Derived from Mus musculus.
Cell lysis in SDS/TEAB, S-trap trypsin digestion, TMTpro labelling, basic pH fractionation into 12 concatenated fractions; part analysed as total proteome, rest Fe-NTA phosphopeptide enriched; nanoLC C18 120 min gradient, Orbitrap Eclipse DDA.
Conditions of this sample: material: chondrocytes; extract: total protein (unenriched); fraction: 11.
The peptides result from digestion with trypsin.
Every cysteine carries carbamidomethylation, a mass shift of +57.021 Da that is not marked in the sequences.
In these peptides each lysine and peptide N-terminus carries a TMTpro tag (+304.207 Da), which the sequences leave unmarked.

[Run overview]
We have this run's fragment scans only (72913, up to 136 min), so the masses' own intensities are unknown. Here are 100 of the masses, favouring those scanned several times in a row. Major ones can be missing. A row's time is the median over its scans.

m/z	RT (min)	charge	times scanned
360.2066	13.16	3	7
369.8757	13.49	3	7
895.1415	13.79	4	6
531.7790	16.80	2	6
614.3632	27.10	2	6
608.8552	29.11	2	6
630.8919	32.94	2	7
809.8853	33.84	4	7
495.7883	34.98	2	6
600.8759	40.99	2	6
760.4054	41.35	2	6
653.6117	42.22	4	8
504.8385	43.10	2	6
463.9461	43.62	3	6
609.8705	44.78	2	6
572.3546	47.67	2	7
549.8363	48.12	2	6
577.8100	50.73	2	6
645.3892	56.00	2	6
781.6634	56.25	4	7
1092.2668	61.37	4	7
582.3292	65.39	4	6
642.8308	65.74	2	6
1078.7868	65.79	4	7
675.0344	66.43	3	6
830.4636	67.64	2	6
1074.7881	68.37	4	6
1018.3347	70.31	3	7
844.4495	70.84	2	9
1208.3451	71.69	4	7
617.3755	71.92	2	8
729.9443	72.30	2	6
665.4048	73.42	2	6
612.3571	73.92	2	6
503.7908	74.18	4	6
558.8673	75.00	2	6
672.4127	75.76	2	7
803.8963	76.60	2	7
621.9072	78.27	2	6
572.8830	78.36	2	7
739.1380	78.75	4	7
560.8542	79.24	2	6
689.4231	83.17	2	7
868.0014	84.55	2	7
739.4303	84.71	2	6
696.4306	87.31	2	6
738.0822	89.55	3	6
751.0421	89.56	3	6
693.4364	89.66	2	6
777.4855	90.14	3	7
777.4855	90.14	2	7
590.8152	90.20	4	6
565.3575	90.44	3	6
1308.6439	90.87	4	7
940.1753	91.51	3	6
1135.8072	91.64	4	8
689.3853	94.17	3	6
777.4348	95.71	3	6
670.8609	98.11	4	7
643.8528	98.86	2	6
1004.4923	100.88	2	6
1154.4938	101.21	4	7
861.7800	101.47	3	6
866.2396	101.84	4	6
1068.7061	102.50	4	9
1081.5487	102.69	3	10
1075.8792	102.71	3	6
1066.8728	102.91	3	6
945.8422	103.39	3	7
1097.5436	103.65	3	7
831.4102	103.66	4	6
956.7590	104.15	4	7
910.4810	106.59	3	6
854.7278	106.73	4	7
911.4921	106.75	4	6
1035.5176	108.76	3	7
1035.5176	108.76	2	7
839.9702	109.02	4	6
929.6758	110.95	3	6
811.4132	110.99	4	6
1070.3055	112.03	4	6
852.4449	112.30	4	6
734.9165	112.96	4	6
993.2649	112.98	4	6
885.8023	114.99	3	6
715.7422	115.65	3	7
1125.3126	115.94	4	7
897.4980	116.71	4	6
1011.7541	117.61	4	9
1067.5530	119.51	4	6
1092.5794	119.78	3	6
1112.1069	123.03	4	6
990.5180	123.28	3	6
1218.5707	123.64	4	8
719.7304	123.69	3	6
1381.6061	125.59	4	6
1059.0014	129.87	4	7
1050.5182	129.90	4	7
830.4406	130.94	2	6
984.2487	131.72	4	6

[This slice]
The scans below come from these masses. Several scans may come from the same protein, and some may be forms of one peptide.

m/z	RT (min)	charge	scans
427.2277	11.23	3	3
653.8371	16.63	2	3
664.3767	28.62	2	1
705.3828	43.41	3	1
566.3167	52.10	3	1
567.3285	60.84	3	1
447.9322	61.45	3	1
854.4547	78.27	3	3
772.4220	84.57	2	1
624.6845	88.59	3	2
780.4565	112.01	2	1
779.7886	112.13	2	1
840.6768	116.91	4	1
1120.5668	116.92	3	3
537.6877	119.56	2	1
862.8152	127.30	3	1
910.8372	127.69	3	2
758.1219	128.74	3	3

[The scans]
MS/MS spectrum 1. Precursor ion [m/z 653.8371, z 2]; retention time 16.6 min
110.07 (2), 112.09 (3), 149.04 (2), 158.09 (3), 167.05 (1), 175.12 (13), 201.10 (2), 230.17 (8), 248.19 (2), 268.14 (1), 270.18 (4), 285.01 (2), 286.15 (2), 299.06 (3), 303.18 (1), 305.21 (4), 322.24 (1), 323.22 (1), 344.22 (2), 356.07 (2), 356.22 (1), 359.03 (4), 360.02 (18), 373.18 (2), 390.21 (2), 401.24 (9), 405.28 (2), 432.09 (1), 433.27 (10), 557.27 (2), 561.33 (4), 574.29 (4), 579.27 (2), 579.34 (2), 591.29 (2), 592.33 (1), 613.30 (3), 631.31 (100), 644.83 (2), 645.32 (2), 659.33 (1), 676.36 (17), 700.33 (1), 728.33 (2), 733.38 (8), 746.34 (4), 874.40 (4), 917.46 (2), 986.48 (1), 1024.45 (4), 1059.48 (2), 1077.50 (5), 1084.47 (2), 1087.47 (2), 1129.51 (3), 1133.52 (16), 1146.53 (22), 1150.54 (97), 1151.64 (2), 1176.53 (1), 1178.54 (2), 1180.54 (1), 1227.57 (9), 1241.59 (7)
Plausible peptides:
#1 QQN(deam)GPSSQR	99%
Peak labels: 631.31 = y6, 676.36 = b3, 175.12 = y1, 433.27 = b1, 733.38 = b4, 746.34 = y7, 874.40 = y8, 561.33 = b2, 574.29 = y5, 305.21 = whole tag, 158.09 = y1-NH3, 613.30 = y6-H2O, 112.09 = immonium R-NH3, 405.28 = a1, 644.83 = p-H2O^2, 390.21 = y3, 728.33 = y7-H2O, 557.27 = y5-NH3, 286.15 = y2-NH3, 645.32 = p-NH3^2, 373.18 = y3-NH3, 917.46 = b6, 303.18 = y2, 986.48 = b7-H2O, 659.33 = b3-NH3

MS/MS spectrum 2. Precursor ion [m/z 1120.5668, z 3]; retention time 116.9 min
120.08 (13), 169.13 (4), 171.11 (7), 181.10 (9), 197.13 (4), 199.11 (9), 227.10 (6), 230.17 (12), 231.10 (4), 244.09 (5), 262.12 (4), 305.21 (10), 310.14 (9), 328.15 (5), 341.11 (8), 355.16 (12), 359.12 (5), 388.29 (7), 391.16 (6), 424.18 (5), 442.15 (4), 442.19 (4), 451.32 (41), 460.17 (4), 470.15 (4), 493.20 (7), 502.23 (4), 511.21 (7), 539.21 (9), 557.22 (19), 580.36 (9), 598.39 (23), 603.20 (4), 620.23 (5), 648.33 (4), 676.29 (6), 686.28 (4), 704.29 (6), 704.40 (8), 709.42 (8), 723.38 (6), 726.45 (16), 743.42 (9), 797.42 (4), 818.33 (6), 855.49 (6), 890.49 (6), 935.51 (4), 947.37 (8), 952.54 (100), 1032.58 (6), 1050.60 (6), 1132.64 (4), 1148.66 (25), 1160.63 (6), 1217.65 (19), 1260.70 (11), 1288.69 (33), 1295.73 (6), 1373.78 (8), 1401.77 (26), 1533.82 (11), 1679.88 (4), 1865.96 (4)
Plausible peptides:
#1 RQDSLQQGALMFANAEEEFFYEK	99%
Peak labels: 451.32 = y1, 1288.69 = b9, 1401.77 = b10, 1217.65 = b8, 120.08 = immonium F, 1260.70 = a9, 305.21 = whole tag, 743.42 = y3, 580.36 = y2, 704.40 = b3, 1373.78 = a10, 890.49 = y4, 1160.63 = b7, 1032.58 = b6, 1132.64 = a7, 1679.88 = b12

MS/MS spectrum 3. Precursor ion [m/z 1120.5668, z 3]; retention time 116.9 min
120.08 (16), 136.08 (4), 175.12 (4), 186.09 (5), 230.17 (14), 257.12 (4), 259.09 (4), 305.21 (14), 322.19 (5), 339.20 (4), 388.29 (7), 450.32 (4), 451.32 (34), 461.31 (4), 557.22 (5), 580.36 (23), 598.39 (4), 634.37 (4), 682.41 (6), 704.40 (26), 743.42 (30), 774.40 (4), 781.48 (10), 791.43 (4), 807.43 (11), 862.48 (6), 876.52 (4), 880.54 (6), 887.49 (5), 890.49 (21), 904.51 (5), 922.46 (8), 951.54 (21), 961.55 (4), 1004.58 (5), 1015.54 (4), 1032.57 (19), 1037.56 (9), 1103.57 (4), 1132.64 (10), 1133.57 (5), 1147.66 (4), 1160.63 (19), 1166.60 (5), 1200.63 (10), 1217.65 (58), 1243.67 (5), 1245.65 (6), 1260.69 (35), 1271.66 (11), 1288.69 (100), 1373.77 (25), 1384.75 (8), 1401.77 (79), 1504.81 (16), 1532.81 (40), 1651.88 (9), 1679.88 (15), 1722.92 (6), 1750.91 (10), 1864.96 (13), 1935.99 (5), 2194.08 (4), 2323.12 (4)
Same precursor as scan 2 and at about the same time. Shared peaks include that scan's b8, b9, b10, b12, y1, y2, y3 and y4.
Plausible peptides:
#1 RQDSLQQGALMFANAEEEFFYEK	99%
Peak labels: 1288.69 = b9, 1401.77 = b10, 1217.65 = b8, 1532.81 = b11, 1260.69 = a9, 451.32 = y1, 743.42 = y3, 704.40 = b3, 1373.77 = a10, 580.36 = y2, 890.49 = y4, 1032.57 = b6, 1160.63 = b7, 1504.81 = a11, 120.08 = immonium F, 1679.88 = b12, 305.21 = whole tag, 1864.96 = b14, 1271.66 = b9-NH3, 1750.91 = b13, 1132.64 = a7, 1200.63 = b8-NH3, 1651.88 = a12, 1037.56 = y5, 1384.75 = b10-NH3, 1722.92 = a13, 887.49 = b5-NH3, 904.51 = b5, 1004.58 = a6, 1166.60 = y6, 186.09 = internal-QG, 1935.99 = b15, 876.52 = a5, 2194.08 = b17, 136.08 = immonium Y, 2323.12 = b18, 1015.54 = b6-NH3, 774.40 = b4-NH3, 791.43 = b4, 461.31 = b1, 259.09 = internal-EE, 257.12 = internal-QQ

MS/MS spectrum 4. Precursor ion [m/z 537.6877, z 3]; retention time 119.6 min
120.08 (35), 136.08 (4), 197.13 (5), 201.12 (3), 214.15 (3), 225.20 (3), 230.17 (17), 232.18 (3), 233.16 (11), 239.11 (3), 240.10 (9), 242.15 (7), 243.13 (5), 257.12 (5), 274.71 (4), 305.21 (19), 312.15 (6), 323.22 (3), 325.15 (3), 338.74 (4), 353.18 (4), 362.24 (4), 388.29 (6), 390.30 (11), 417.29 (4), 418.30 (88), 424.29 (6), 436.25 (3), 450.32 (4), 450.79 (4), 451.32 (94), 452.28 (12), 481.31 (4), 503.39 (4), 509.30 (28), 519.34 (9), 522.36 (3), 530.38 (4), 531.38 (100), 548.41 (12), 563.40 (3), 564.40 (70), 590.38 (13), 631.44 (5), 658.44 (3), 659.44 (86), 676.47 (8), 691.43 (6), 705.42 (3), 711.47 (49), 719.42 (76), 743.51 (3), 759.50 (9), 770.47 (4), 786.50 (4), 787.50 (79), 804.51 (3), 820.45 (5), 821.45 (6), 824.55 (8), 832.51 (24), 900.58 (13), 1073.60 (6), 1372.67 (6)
Plausible peptides:
#1 LLQQLFLK	99%
Peak labels: 531.38 = b2, 451.32 = y1, 418.30 = b1, 659.44 = b3, 787.50 = b4, 564.40 = y2, 711.47 = y3, 120.08 = immonium F, 305.21 = whole tag, 900.58 = b5, 390.30 = a1, 759.50 = a4, 824.55 = y4, 242.15 = internal-LQ, 631.44 = a3, 257.12 = internal-QQ, 503.39 = a2, 770.47 = b4-NH3, 214.15 = internal-LQ-CO

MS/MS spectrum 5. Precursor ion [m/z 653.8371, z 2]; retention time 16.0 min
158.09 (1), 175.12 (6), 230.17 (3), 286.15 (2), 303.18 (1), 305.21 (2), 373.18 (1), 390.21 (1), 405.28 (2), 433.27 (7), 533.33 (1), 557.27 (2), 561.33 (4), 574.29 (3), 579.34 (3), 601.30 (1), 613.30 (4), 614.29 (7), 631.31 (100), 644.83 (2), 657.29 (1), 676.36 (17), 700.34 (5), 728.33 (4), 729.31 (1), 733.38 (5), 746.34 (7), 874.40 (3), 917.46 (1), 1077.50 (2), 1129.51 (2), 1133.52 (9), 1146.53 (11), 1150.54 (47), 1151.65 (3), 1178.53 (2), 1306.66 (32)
Same precursor as scan 1. The peaks in common include scan 1's b6, y1, y2, y3, y5, y6, y7 and y8.
Plausible peptides:
#1 QQN(deam)GPSSQR	99%
Peak labels: 631.31 = y6, 1306.66 = p, 676.36 = b3, 614.29 = y6-NH3, 746.34 = y7, 433.27 = b1, 175.12 = y1, 733.38 = b4, 561.33 = b2, 613.30 = y6-H2O, 728.33 = y7-H2O, 874.40 = y8, 574.29 = y5, 305.21 = whole tag, 405.28 = a1, 286.15 = y2-NH3, 557.27 = y5-NH3, 644.83 = p-H2O^2, 303.18 = y2, 390.21 = y3, 729.31 = y7-NH3, 917.46 = b6, 373.18 = y3-NH3, 158.09 = y1-NH3, 533.33 = a2

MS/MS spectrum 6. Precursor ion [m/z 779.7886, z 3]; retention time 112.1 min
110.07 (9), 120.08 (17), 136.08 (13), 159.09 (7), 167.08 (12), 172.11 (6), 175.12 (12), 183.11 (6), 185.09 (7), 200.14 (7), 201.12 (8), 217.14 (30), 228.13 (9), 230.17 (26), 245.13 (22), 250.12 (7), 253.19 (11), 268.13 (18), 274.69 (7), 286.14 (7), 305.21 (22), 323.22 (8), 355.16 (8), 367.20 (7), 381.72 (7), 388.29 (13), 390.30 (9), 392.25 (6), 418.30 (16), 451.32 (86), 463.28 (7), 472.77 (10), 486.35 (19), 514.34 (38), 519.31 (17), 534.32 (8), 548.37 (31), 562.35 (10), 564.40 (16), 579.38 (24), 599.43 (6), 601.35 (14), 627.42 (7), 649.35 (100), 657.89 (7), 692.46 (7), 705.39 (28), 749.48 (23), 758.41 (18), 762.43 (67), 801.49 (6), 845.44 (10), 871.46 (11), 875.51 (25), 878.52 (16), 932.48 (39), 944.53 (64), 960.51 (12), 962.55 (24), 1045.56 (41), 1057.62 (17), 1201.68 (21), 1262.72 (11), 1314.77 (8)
Plausible peptides:
#1 SAADLLSLPSTVEGLQK	99%
Peak labels: 649.35 = b4, 451.32 = y1, 762.43 = b5, 944.53 = b7-H2O, 875.51 = b6, 579.38 = y2, 962.55 = b7, 749.48 = y4, 305.21 = whole tag, 268.13 = internal-PST-H2O, 1057.62 = b8-H2O, 878.52 = y5, 167.08 = internal-PS-H2O, 1262.72 = y9, 562.35 = y2-NH3, 201.12 = internal-LS, 534.32 = b3, 463.28 = b2, 286.14 = internal-PST, 185.09 = internal-PS, 692.46 = y3, 183.11 = internal-LS-H2O, 392.25 = b1

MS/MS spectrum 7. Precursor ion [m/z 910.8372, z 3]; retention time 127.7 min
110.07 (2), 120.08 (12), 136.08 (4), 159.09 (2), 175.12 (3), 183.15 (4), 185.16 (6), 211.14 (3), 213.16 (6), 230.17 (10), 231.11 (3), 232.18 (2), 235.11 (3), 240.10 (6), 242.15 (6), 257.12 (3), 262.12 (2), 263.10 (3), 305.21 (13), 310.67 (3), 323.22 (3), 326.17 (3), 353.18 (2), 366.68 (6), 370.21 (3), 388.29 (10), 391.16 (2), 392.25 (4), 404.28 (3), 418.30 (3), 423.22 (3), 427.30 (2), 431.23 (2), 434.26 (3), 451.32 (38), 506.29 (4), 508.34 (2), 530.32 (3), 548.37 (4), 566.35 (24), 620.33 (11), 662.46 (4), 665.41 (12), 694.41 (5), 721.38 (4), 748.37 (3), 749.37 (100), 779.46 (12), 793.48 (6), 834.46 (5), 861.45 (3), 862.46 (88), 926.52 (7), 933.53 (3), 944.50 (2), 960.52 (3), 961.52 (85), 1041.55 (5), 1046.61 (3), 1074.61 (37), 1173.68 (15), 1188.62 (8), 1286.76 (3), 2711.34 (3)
Plausible peptides:
#1 SNNEIVLVLQQFDFNVDK	99%
Peak labels: 749.37 = b4, 862.46 = b5, 961.52 = b6, 451.32 = y1, 1074.61 = b7, 566.35 = y2, 1173.68 = b8, 305.21 = whole tag, 120.08 = immonium F, 779.46 = y4, 665.41 = y3, 620.33 = b3, 1188.62 = y7, 926.52 = y5, 242.15 = internal-LQ, 185.16 = internal-IV-CO, 213.16 = internal-IV, 1041.55 = y6, 834.46 = a5, 392.25 = b1, 721.38 = a4, 506.29 = b2, 257.12 = internal-QQ, 370.21 = internal-LQQ, 933.53 = a6, 263.10 = internal-FD, 1046.61 = a7, 1286.76 = b9, 235.11 = internal-FD-CO, 944.50 = b6-NH3, 391.16 = internal-QFD, 262.12 = internal-FN

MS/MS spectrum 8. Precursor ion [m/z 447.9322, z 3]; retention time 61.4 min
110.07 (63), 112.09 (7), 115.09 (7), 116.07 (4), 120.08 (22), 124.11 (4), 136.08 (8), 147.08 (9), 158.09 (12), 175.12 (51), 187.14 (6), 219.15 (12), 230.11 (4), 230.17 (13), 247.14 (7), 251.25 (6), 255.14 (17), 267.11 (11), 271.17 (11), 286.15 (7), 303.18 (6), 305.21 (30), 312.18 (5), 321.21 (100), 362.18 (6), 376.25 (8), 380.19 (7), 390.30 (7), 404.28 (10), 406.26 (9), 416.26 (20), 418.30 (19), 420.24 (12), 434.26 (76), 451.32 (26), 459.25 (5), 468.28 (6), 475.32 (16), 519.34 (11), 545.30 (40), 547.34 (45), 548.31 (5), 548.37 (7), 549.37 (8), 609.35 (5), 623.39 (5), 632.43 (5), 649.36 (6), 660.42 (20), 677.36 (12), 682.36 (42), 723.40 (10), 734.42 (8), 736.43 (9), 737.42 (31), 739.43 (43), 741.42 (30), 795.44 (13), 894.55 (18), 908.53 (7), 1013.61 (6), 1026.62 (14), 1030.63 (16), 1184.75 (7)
Plausible peptides:
#1 EILHEIQR	99%
Peak labels: 434.26 = b1, 110.07 = immonium H, 175.12 = y1, 547.34 = b2, 682.36 = y5, 545.30 = y4, 305.21 = whole tag, 660.42 = b3, 416.26 = y3, 795.44 = y6, 158.09 = y1-NH3, 519.34 = a2, 406.26 = a1, 908.53 = y7, 286.15 = y2-NH3, 380.19 = internal-LHE, 112.09 = immonium R-NH3, 303.18 = y2, 362.18 = internal-LHE-H2O, 632.43 = a3

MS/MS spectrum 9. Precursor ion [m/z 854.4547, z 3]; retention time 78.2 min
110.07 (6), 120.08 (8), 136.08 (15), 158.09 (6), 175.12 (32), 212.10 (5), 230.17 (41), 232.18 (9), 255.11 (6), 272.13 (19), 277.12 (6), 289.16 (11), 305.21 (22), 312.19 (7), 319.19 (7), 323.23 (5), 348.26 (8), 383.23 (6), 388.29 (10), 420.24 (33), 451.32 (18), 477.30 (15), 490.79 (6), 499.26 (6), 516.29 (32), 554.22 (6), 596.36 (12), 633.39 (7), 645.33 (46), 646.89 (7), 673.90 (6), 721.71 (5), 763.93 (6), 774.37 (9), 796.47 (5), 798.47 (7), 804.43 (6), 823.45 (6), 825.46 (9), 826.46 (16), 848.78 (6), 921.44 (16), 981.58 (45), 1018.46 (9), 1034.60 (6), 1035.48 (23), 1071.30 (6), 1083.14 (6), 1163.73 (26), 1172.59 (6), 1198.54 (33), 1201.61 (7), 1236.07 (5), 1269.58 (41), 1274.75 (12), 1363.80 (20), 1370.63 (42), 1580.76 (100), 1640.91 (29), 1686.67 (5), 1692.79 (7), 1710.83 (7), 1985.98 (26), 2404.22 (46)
Plausible peptides:
#1 DKEPLTAYNFEEQVNR	99%
Peak labels: 1580.76 = y13, 645.33 = y5, 981.58 = b3, 1370.63 = y11, 1269.58 = y10, 1198.54 = y9, 420.24 = b1, 516.29 = y4, 175.12 = y1, 1640.91 = b9, 1035.48 = y8, 305.21 = whole tag, 1363.80 = b7, 272.13 = y2-NH3, 921.44 = y7, 136.08 = immonium Y, 1274.75 = b6-H2O, 596.36 = b5^2, 289.16 = y2, 774.37 = y6, 1018.46 = y8-NH3, 120.08 = immonium F, 1692.79 = y14-NH3, 646.89 = b6^2, 312.19 = internal-PLT, 277.12 = internal-FE, 383.23 = internal-PLTA, 554.22 = internal-YNFE, 763.93 = b8^2, 158.09 = y1-NH3, 499.26 = y4-NH3, 848.78 = p-NH3^3

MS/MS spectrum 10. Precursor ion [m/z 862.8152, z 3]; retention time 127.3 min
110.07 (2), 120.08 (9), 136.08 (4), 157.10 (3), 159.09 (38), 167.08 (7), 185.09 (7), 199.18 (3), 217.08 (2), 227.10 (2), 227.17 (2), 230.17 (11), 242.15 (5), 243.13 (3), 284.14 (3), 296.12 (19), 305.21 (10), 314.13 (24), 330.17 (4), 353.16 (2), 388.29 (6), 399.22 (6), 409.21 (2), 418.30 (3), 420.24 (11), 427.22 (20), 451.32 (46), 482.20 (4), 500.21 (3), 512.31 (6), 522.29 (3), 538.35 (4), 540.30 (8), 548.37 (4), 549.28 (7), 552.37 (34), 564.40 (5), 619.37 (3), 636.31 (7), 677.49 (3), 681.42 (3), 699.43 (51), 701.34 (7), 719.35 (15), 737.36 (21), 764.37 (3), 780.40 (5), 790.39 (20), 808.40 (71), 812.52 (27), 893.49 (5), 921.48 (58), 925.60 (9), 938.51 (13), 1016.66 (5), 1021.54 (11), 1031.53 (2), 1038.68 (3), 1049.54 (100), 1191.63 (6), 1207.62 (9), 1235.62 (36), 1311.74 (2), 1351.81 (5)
Plausible peptides:
#1 DESTALQWPSELLIFTK	99%
Peak labels: 1049.54 = b7, 808.40 = b5, 921.48 = b6, 699.43 = y3, 451.32 = y1, 159.09 = immonium W, 1235.62 = b8, 552.37 = y2, 812.52 = y4, 314.13 = internal-PSE, 737.36 = b4, 790.39 = b5-H2O, 427.22 = internal-PSEL, 296.12 = internal-PSE-H2O, 719.35 = b4-H2O, 1021.54 = a7, 420.24 = b1, 305.21 = whole tag, 1207.62 = a8, 925.60 = y5, 120.08 = immonium F, 540.30 = internal-PSELL, 167.08 = internal-PS-H2O, 636.31 = b3, 549.28 = b2, 185.09 = internal-PS, 780.40 = a5, 893.49 = a6, 1351.81 = y9, 242.15 = internal-LQ, 330.17 = internal-SEL, 681.42 = y3-H2O, 284.14 = internal-WP, 500.21 = internal-WPSE, 243.13 = internal-EL, 157.10 = internal-PS-CO, 1038.68 = y6, 199.18 = internal-LL-CO, 619.37 = y8-NH3^2, 1031.53 = b7-H2O, 217.08 = internal-ES, 227.17 = internal-LL

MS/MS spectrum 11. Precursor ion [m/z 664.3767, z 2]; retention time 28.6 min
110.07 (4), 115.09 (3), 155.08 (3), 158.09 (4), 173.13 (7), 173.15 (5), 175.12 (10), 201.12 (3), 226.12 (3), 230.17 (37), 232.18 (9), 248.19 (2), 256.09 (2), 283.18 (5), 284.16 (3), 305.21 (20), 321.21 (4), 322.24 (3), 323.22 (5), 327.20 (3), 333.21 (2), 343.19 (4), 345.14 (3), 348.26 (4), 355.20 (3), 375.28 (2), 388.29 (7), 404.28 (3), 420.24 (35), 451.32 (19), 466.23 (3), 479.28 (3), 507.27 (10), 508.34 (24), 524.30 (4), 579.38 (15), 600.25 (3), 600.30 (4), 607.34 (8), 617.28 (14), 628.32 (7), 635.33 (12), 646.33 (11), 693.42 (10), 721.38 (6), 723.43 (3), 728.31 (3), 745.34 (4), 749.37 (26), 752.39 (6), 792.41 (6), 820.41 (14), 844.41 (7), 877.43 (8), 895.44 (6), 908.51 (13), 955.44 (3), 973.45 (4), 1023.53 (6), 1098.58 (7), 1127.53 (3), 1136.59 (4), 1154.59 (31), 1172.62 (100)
Plausible peptides:
#1 DSQNAGK	99%
Peak labels: 420.24 = b1, 749.37 = b4, 508.34 = y2, 305.21 = whole tag, 451.32 = y1, 579.38 = y3, 820.41 = b5, 908.51 = y6, 635.33 = b3, 507.27 = b2, 693.42 = y4, 607.34 = a3, 877.43 = b6, 792.41 = a5, 721.38 = a4, 479.28 = a2

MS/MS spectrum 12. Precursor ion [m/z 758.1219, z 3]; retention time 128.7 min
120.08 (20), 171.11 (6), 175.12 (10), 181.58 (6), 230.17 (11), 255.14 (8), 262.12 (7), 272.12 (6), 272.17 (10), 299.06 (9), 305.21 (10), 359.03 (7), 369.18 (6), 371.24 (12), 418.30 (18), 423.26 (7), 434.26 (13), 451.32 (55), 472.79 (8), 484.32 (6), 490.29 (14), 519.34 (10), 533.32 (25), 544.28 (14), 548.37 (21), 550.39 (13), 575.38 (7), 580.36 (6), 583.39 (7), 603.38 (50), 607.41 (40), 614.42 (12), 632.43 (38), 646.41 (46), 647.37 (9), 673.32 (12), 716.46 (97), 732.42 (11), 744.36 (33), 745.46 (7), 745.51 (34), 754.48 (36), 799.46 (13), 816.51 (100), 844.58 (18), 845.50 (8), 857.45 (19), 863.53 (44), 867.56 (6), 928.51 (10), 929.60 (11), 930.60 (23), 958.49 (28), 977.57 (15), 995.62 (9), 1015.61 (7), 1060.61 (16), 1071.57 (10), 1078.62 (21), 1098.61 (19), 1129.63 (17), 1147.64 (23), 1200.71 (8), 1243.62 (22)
Plausible peptides:
#1 TLLLVSELGLESEVLPVR selected as M+1	90%
Peak labels: 632.43 = b3, 745.51 = b4, 1098.61 = y10, 844.58 = b5, 799.46 = y7, 371.24 = y3, 614.42 = b3-H2O, 928.51 = y8, 519.34 = b2, 175.12 = y1, 305.21 = whole tag, 583.39 = y5, 484.32 = y4

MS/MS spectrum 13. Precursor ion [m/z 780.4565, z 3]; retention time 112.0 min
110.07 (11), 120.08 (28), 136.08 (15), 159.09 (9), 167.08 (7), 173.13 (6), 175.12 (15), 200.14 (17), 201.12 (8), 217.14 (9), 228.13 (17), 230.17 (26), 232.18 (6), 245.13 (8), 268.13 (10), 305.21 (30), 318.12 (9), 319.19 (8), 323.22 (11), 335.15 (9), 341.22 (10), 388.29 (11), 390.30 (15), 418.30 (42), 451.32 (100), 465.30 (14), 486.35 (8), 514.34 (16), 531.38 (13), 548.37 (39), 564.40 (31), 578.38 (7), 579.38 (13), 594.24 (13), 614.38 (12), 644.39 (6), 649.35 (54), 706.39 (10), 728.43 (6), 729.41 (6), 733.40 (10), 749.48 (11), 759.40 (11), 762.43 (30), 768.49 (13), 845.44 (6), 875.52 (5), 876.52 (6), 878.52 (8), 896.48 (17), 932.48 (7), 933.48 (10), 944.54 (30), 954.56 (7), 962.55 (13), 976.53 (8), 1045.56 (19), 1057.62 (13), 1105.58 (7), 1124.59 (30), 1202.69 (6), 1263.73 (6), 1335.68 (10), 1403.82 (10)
Plausible peptides:
#1 SAADLLSLPSTVEGLQK selected as M+2	99%
Peak labels: 451.32 = y1, 649.35 = b4, 944.54 = b7-H2O, 762.43 = b5, 305.21 = whole tag, 579.38 = y2, 962.55 = b7, 1057.62 = b8-H2O, 749.48 = y4, 878.52 = y5, 876.52 = b6+i, 875.52 = b6

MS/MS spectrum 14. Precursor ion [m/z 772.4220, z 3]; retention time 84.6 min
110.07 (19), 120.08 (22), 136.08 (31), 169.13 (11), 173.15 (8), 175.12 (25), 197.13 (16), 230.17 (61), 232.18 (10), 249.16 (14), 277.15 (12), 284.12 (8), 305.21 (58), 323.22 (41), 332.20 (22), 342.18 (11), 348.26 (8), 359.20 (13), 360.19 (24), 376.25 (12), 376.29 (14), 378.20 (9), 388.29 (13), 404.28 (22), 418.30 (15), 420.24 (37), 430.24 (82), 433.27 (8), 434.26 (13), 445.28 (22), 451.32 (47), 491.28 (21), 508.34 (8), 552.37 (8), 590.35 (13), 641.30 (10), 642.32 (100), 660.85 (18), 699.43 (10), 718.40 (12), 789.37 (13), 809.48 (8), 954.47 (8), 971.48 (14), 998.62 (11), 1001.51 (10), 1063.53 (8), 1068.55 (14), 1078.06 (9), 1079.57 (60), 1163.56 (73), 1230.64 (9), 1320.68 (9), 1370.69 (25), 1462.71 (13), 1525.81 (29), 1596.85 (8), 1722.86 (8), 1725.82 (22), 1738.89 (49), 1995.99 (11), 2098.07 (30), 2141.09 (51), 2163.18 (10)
Plausible peptides:
#1 DALLAATSRRAEQPAPGER selected as M+2	25%
#2 DALLAATSRRAEQ(deam)PAPGER selected as M+1	5%
#3 ERGLGRPDFGHDRVPFR	5%
Peak labels for the first candidate: 305.21 = whole tag, 420.24 = b1, 1525.81 = y14, 175.12 = y1, 491.28 = b2, 699.43 = b4-H2O, 954.47 = y9, 1596.85 = y15

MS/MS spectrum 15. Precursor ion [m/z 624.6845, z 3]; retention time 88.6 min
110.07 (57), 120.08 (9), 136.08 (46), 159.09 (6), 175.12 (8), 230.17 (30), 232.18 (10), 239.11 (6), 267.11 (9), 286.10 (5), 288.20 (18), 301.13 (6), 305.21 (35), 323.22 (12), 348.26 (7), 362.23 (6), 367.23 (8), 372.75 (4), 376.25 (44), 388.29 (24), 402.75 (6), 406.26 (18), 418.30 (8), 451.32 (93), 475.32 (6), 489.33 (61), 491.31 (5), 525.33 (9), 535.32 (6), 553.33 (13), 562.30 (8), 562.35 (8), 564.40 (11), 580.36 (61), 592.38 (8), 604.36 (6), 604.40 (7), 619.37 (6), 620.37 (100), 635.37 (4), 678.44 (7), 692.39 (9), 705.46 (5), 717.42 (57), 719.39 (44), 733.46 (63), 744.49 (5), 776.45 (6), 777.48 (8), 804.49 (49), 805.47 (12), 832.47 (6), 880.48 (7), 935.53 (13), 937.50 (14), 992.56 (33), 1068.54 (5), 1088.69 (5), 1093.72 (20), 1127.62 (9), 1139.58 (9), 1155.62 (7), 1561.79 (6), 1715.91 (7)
Plausible peptides:
#1 ALMLAMGYHEK	99%
Peak labels: 620.37 = b3, 451.32 = y1, 733.46 = b4, 489.33 = b2, 580.36 = y2, 110.07 = immonium H, 717.42 = y3, 804.49 = b5, 136.08 = immonium Y, 376.25 = b1, 305.21 = whole tag, 992.56 = b7, 937.50 = y5, 935.53 = b6, 1139.58 = y7, 1127.62 = a8, 267.11 = internal-HE, 592.38 = a3, 562.35 = y2-H2O, 1155.62 = b8, 348.26 = a1, 880.48 = y4, 301.13 = internal-YH, 239.11 = internal-HE-CO, 705.46 = a4, 1068.54 = y6

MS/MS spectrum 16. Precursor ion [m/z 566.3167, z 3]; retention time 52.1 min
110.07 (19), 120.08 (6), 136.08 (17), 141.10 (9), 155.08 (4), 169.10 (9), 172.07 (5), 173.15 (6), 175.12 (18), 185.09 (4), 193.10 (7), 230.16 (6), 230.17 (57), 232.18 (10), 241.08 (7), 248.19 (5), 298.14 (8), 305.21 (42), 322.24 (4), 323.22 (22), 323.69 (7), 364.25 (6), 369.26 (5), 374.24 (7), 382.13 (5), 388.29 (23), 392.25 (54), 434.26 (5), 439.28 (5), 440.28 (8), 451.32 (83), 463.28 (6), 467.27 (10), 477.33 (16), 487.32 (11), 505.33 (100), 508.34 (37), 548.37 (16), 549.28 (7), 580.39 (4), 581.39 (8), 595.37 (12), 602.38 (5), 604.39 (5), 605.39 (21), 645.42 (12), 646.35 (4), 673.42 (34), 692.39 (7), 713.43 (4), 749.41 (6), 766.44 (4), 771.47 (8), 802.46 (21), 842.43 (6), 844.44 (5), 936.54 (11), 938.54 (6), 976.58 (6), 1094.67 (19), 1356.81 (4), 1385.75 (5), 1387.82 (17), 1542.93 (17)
Plausible peptides:
#1 SLPAEEGNSGK	99%
Peak labels: 505.33 = b2, 451.32 = y1, 392.25 = b1, 305.21 = whole tag, 508.34 = y2, 673.42 = b4, 802.46 = b5, 477.33 = a2, 595.37 = y3, 645.42 = a4, 487.32 = b2-H2O, 141.10 = internal-PA-CO, 169.10 = internal-PA, 298.14 = internal-PAE, 692.39 = y4-NH3, 364.25 = a1, 749.41 = y5-NH3, 172.07 = internal-GN, 602.38 = b3, 766.44 = y5

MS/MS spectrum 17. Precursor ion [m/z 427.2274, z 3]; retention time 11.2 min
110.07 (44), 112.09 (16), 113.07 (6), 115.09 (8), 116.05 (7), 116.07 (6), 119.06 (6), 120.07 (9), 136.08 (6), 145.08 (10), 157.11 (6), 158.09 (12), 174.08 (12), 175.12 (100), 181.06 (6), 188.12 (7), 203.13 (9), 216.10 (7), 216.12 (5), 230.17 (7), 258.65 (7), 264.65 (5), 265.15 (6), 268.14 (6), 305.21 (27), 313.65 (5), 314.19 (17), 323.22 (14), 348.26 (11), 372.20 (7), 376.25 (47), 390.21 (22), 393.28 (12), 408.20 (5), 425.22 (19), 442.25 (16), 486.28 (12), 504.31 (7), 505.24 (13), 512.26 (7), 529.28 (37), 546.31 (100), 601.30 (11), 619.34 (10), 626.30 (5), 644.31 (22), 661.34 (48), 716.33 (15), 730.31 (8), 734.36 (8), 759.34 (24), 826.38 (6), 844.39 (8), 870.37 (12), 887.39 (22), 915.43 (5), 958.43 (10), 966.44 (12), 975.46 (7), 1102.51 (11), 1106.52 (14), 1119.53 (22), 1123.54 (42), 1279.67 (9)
Plausible peptides:
#1 AQDDSQRR	99%
Peak labels: 175.12 = y1, 546.31 = y4, 661.34 = y5, 376.25 = b1, 529.28 = y4-NH3, 305.21 = whole tag, 759.34 = y6-NH3, 644.31 = y5-NH3, 887.39 = y7-NH3, 314.19 = y2-NH3, 442.25 = y3-NH3, 112.09 = immonium R-NH3, 158.09 = y1-NH3, 348.26 = a1, 619.34 = b3, 1279.67 = p, 734.36 = b4, 504.31 = b2, 372.20 = internal-SQR, 216.10 = internal-SQ, 265.15 = y4-NH3^2, 157.11 = y1-H2O, 264.65 = y4-H2O^2

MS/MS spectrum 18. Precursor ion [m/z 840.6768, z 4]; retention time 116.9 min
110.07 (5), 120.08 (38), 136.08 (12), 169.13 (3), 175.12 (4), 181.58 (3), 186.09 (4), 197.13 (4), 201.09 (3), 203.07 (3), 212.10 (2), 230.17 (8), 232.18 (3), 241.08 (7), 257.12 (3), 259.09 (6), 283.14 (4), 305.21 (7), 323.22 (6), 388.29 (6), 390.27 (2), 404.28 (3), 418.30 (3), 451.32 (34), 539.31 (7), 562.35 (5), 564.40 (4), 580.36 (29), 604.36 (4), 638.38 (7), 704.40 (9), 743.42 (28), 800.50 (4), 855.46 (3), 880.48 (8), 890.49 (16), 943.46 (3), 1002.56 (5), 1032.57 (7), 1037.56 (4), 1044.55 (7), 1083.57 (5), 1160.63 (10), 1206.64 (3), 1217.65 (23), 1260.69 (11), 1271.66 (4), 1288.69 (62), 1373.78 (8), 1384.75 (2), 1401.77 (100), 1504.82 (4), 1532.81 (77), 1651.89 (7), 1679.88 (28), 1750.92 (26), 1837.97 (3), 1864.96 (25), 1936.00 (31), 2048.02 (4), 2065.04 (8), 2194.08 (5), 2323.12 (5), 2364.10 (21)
The same neutral mass as scan 2, at another charge and at about the same time. Shared peaks include scan 2's b8, b9, b10, b12, y1, y2, y3 and y4.
Plausible peptides:
#1 RQDSLQQGALMFANAEEEFFYEK	99%
Peak labels: 1401.77 = b10, 1532.81 = b11, 1288.69 = b9, 120.08 = immonium F, 451.32 = y1, 1936.00 = b15, 580.36 = y2, 743.42 = y3, 1679.88 = b12, 1750.92 = b13, 1864.96 = b14, 1217.65 = b8, 890.49 = y4, 136.08 = immonium Y, 1260.69 = a9, 1160.63 = b7, 704.40 = b3, 1373.78 = a10, 2065.04 = b16, 1032.57 = b6, 305.21 = whole tag, 1651.89 = a12, 241.08 = internal-EE-H2O, 259.09 = internal-EE, 2194.08 = b17, 562.35 = y2-H2O, 2323.12 = b18, 186.09 = internal-QG, 1504.82 = a11, 1271.66 = b9-NH3, 2048.02 = b16-NH3, 1037.56 = y5, 257.12 = internal-QQ, 203.07 = internal-DS, 201.09 = internal-AE, 1384.75 = b10-NH3

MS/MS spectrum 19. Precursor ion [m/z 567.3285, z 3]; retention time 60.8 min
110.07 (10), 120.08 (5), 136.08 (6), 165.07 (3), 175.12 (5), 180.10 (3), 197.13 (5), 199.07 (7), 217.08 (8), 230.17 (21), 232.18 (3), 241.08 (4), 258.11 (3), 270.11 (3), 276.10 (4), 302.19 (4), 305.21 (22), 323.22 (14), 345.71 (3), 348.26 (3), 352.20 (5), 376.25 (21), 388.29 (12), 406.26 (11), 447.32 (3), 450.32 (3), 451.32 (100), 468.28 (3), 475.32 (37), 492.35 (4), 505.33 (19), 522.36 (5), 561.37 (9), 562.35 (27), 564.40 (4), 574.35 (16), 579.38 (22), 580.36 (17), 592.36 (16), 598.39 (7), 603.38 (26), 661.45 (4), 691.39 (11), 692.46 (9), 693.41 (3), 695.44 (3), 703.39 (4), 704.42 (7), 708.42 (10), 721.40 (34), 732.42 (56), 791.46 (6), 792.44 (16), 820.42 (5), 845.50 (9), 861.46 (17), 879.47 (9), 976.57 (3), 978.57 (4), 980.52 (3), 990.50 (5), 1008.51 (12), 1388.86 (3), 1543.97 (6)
Plausible peptides:
#1 TVSEASELQK	99%
Peak labels: 451.32 = y1, 721.40 = b4, 562.35 = y2-NH3, 579.38 = y2, 305.21 = whole tag, 505.33 = b2, 861.46 = b6-H2O, 792.44 = b5, 592.36 = b3, 574.35 = b3-H2O, 1008.51 = b7, 406.26 = b1, 692.46 = y3, 879.47 = b6, 561.37 = y2-H2O, 217.08 = internal-SE, 199.07 = internal-SE-H2O, 990.50 = b7-H2O, 703.39 = b4-H2O, 980.52 = a7, 693.41 = a4
Further peaks fit a co-eluting peptide: AVQEIM(ox)QEK, 3+, precursor 567.32. Ions: 475.32 = b2, 580.36 = y2, 603.38 = b3, 708.42 = y3, 732.42 = b4, 845.50 = b5

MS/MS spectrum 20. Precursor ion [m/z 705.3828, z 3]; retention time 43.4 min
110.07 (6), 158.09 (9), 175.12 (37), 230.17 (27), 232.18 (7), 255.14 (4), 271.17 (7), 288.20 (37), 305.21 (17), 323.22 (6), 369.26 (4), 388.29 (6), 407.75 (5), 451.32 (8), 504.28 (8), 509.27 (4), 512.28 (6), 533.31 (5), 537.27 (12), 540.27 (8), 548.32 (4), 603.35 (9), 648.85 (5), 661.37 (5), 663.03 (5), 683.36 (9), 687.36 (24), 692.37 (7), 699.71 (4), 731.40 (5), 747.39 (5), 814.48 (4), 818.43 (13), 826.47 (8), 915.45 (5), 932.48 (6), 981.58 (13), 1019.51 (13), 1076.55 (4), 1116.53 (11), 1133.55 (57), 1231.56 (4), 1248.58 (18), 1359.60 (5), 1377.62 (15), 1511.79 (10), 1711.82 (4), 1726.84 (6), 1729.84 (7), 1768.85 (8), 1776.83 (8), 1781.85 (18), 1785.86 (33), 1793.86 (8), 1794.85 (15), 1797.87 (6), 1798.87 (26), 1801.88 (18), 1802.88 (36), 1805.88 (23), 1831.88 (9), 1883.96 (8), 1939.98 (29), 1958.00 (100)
Plausible peptides:
#1 KEDNSNSQVSELR	99%
Peak labels: 1133.55 = y10, 175.12 = y1, 288.20 = y2, 1248.58 = y11, 305.21 = whole tag, 1377.62 = y12, 1019.51 = y9, 981.58 = b3, 818.43 = y7, 1116.53 = y10-NH3, 1511.79 = b8, 603.35 = y5, 158.09 = y1-NH3, 683.36 = b7-H2O^2, 504.28 = y4, 271.17 = y2-NH3, 692.37 = b7^2, 932.48 = y8, 648.85 = b6^2, 1359.60 = y12-H2O, 915.45 = y8-NH3, 747.39 = b8-H2O^2, 731.40 = y6, 548.32 = b4^2, 369.26 = b1^2, 1231.56 = y11-NH3, 699.71 = p-NH3^3

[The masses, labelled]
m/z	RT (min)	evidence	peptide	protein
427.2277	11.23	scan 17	AQDDSQRR	Gpatch8
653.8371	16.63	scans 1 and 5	QQN(deam)GPSSQR	Spats2l
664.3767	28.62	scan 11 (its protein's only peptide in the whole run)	DSQNAGK	Polr3f (rests on one peptide)
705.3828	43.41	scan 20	KEDNSNSQVSELR	Efcab14
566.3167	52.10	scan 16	SLPAEEGNSGK	Gpatch8
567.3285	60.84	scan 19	TVSEASELQK	Gpatch8
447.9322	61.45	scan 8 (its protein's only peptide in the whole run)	EILHEIQR	Eif2ak4 (rests on one peptide)
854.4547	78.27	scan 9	DKEPLTAYNFEEQVNR	Minpp1
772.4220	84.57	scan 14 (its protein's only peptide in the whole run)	DALLAATSRRAEQPAPGER selected as M+2 (only a guess)	Larp1b, if the peptide is right (rests on one peptide)
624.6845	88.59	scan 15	ALMLAMGYHEK	Nub1
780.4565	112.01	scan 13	SAADLLSLPSTVEGLQK selected as M+2	Efcab14
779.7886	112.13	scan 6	SAADLLSLPSTVEGLQK	Efcab14
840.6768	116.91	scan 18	RQDSLQQGALMFANAEEEFFYEK	Bccip
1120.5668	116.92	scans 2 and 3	RQDSLQQGALMFANAEEEFFYEK	Bccip
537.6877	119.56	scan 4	LLQQLFLK	Bccip
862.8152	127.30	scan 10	DESTALQWPSELLIFTK	Gpatch8
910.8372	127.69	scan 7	SNNEIVLVLQQFDFNVDK	Spats2l
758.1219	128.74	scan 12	TLLLVSELGLESEVLPVR selected as M+1	-

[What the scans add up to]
- Scans 1, 5 and 7: 2 peptides of SPATS2-like protein (Spats2l, Q91WJ7). These scans cover residues 25-42 and 427-435 of its 558 residues.
- Scans 2, 3, 4 and 18: 2 peptides of BRCA2 and CDKN1A-interacting protein (Bccip, Q9CWI3). These scans cover residues 79-86 and 239-261 of its 316 residues.
- Scans 6, 13 and 20: 2 peptides of EF-hand calcium-binding domain-containing protein 14 (Efcab14, Q8BGQ6). These scans cover residues 176-192 and 350-362 of its 484 residues.
- Scans 10, 16, 17 and 19: 4 peptides of G patch domain-containing protein 8 (Gpatch8, A2A6A1). These scans cover residues 457-466, 540-556 and 745-763 of its 1505 residues.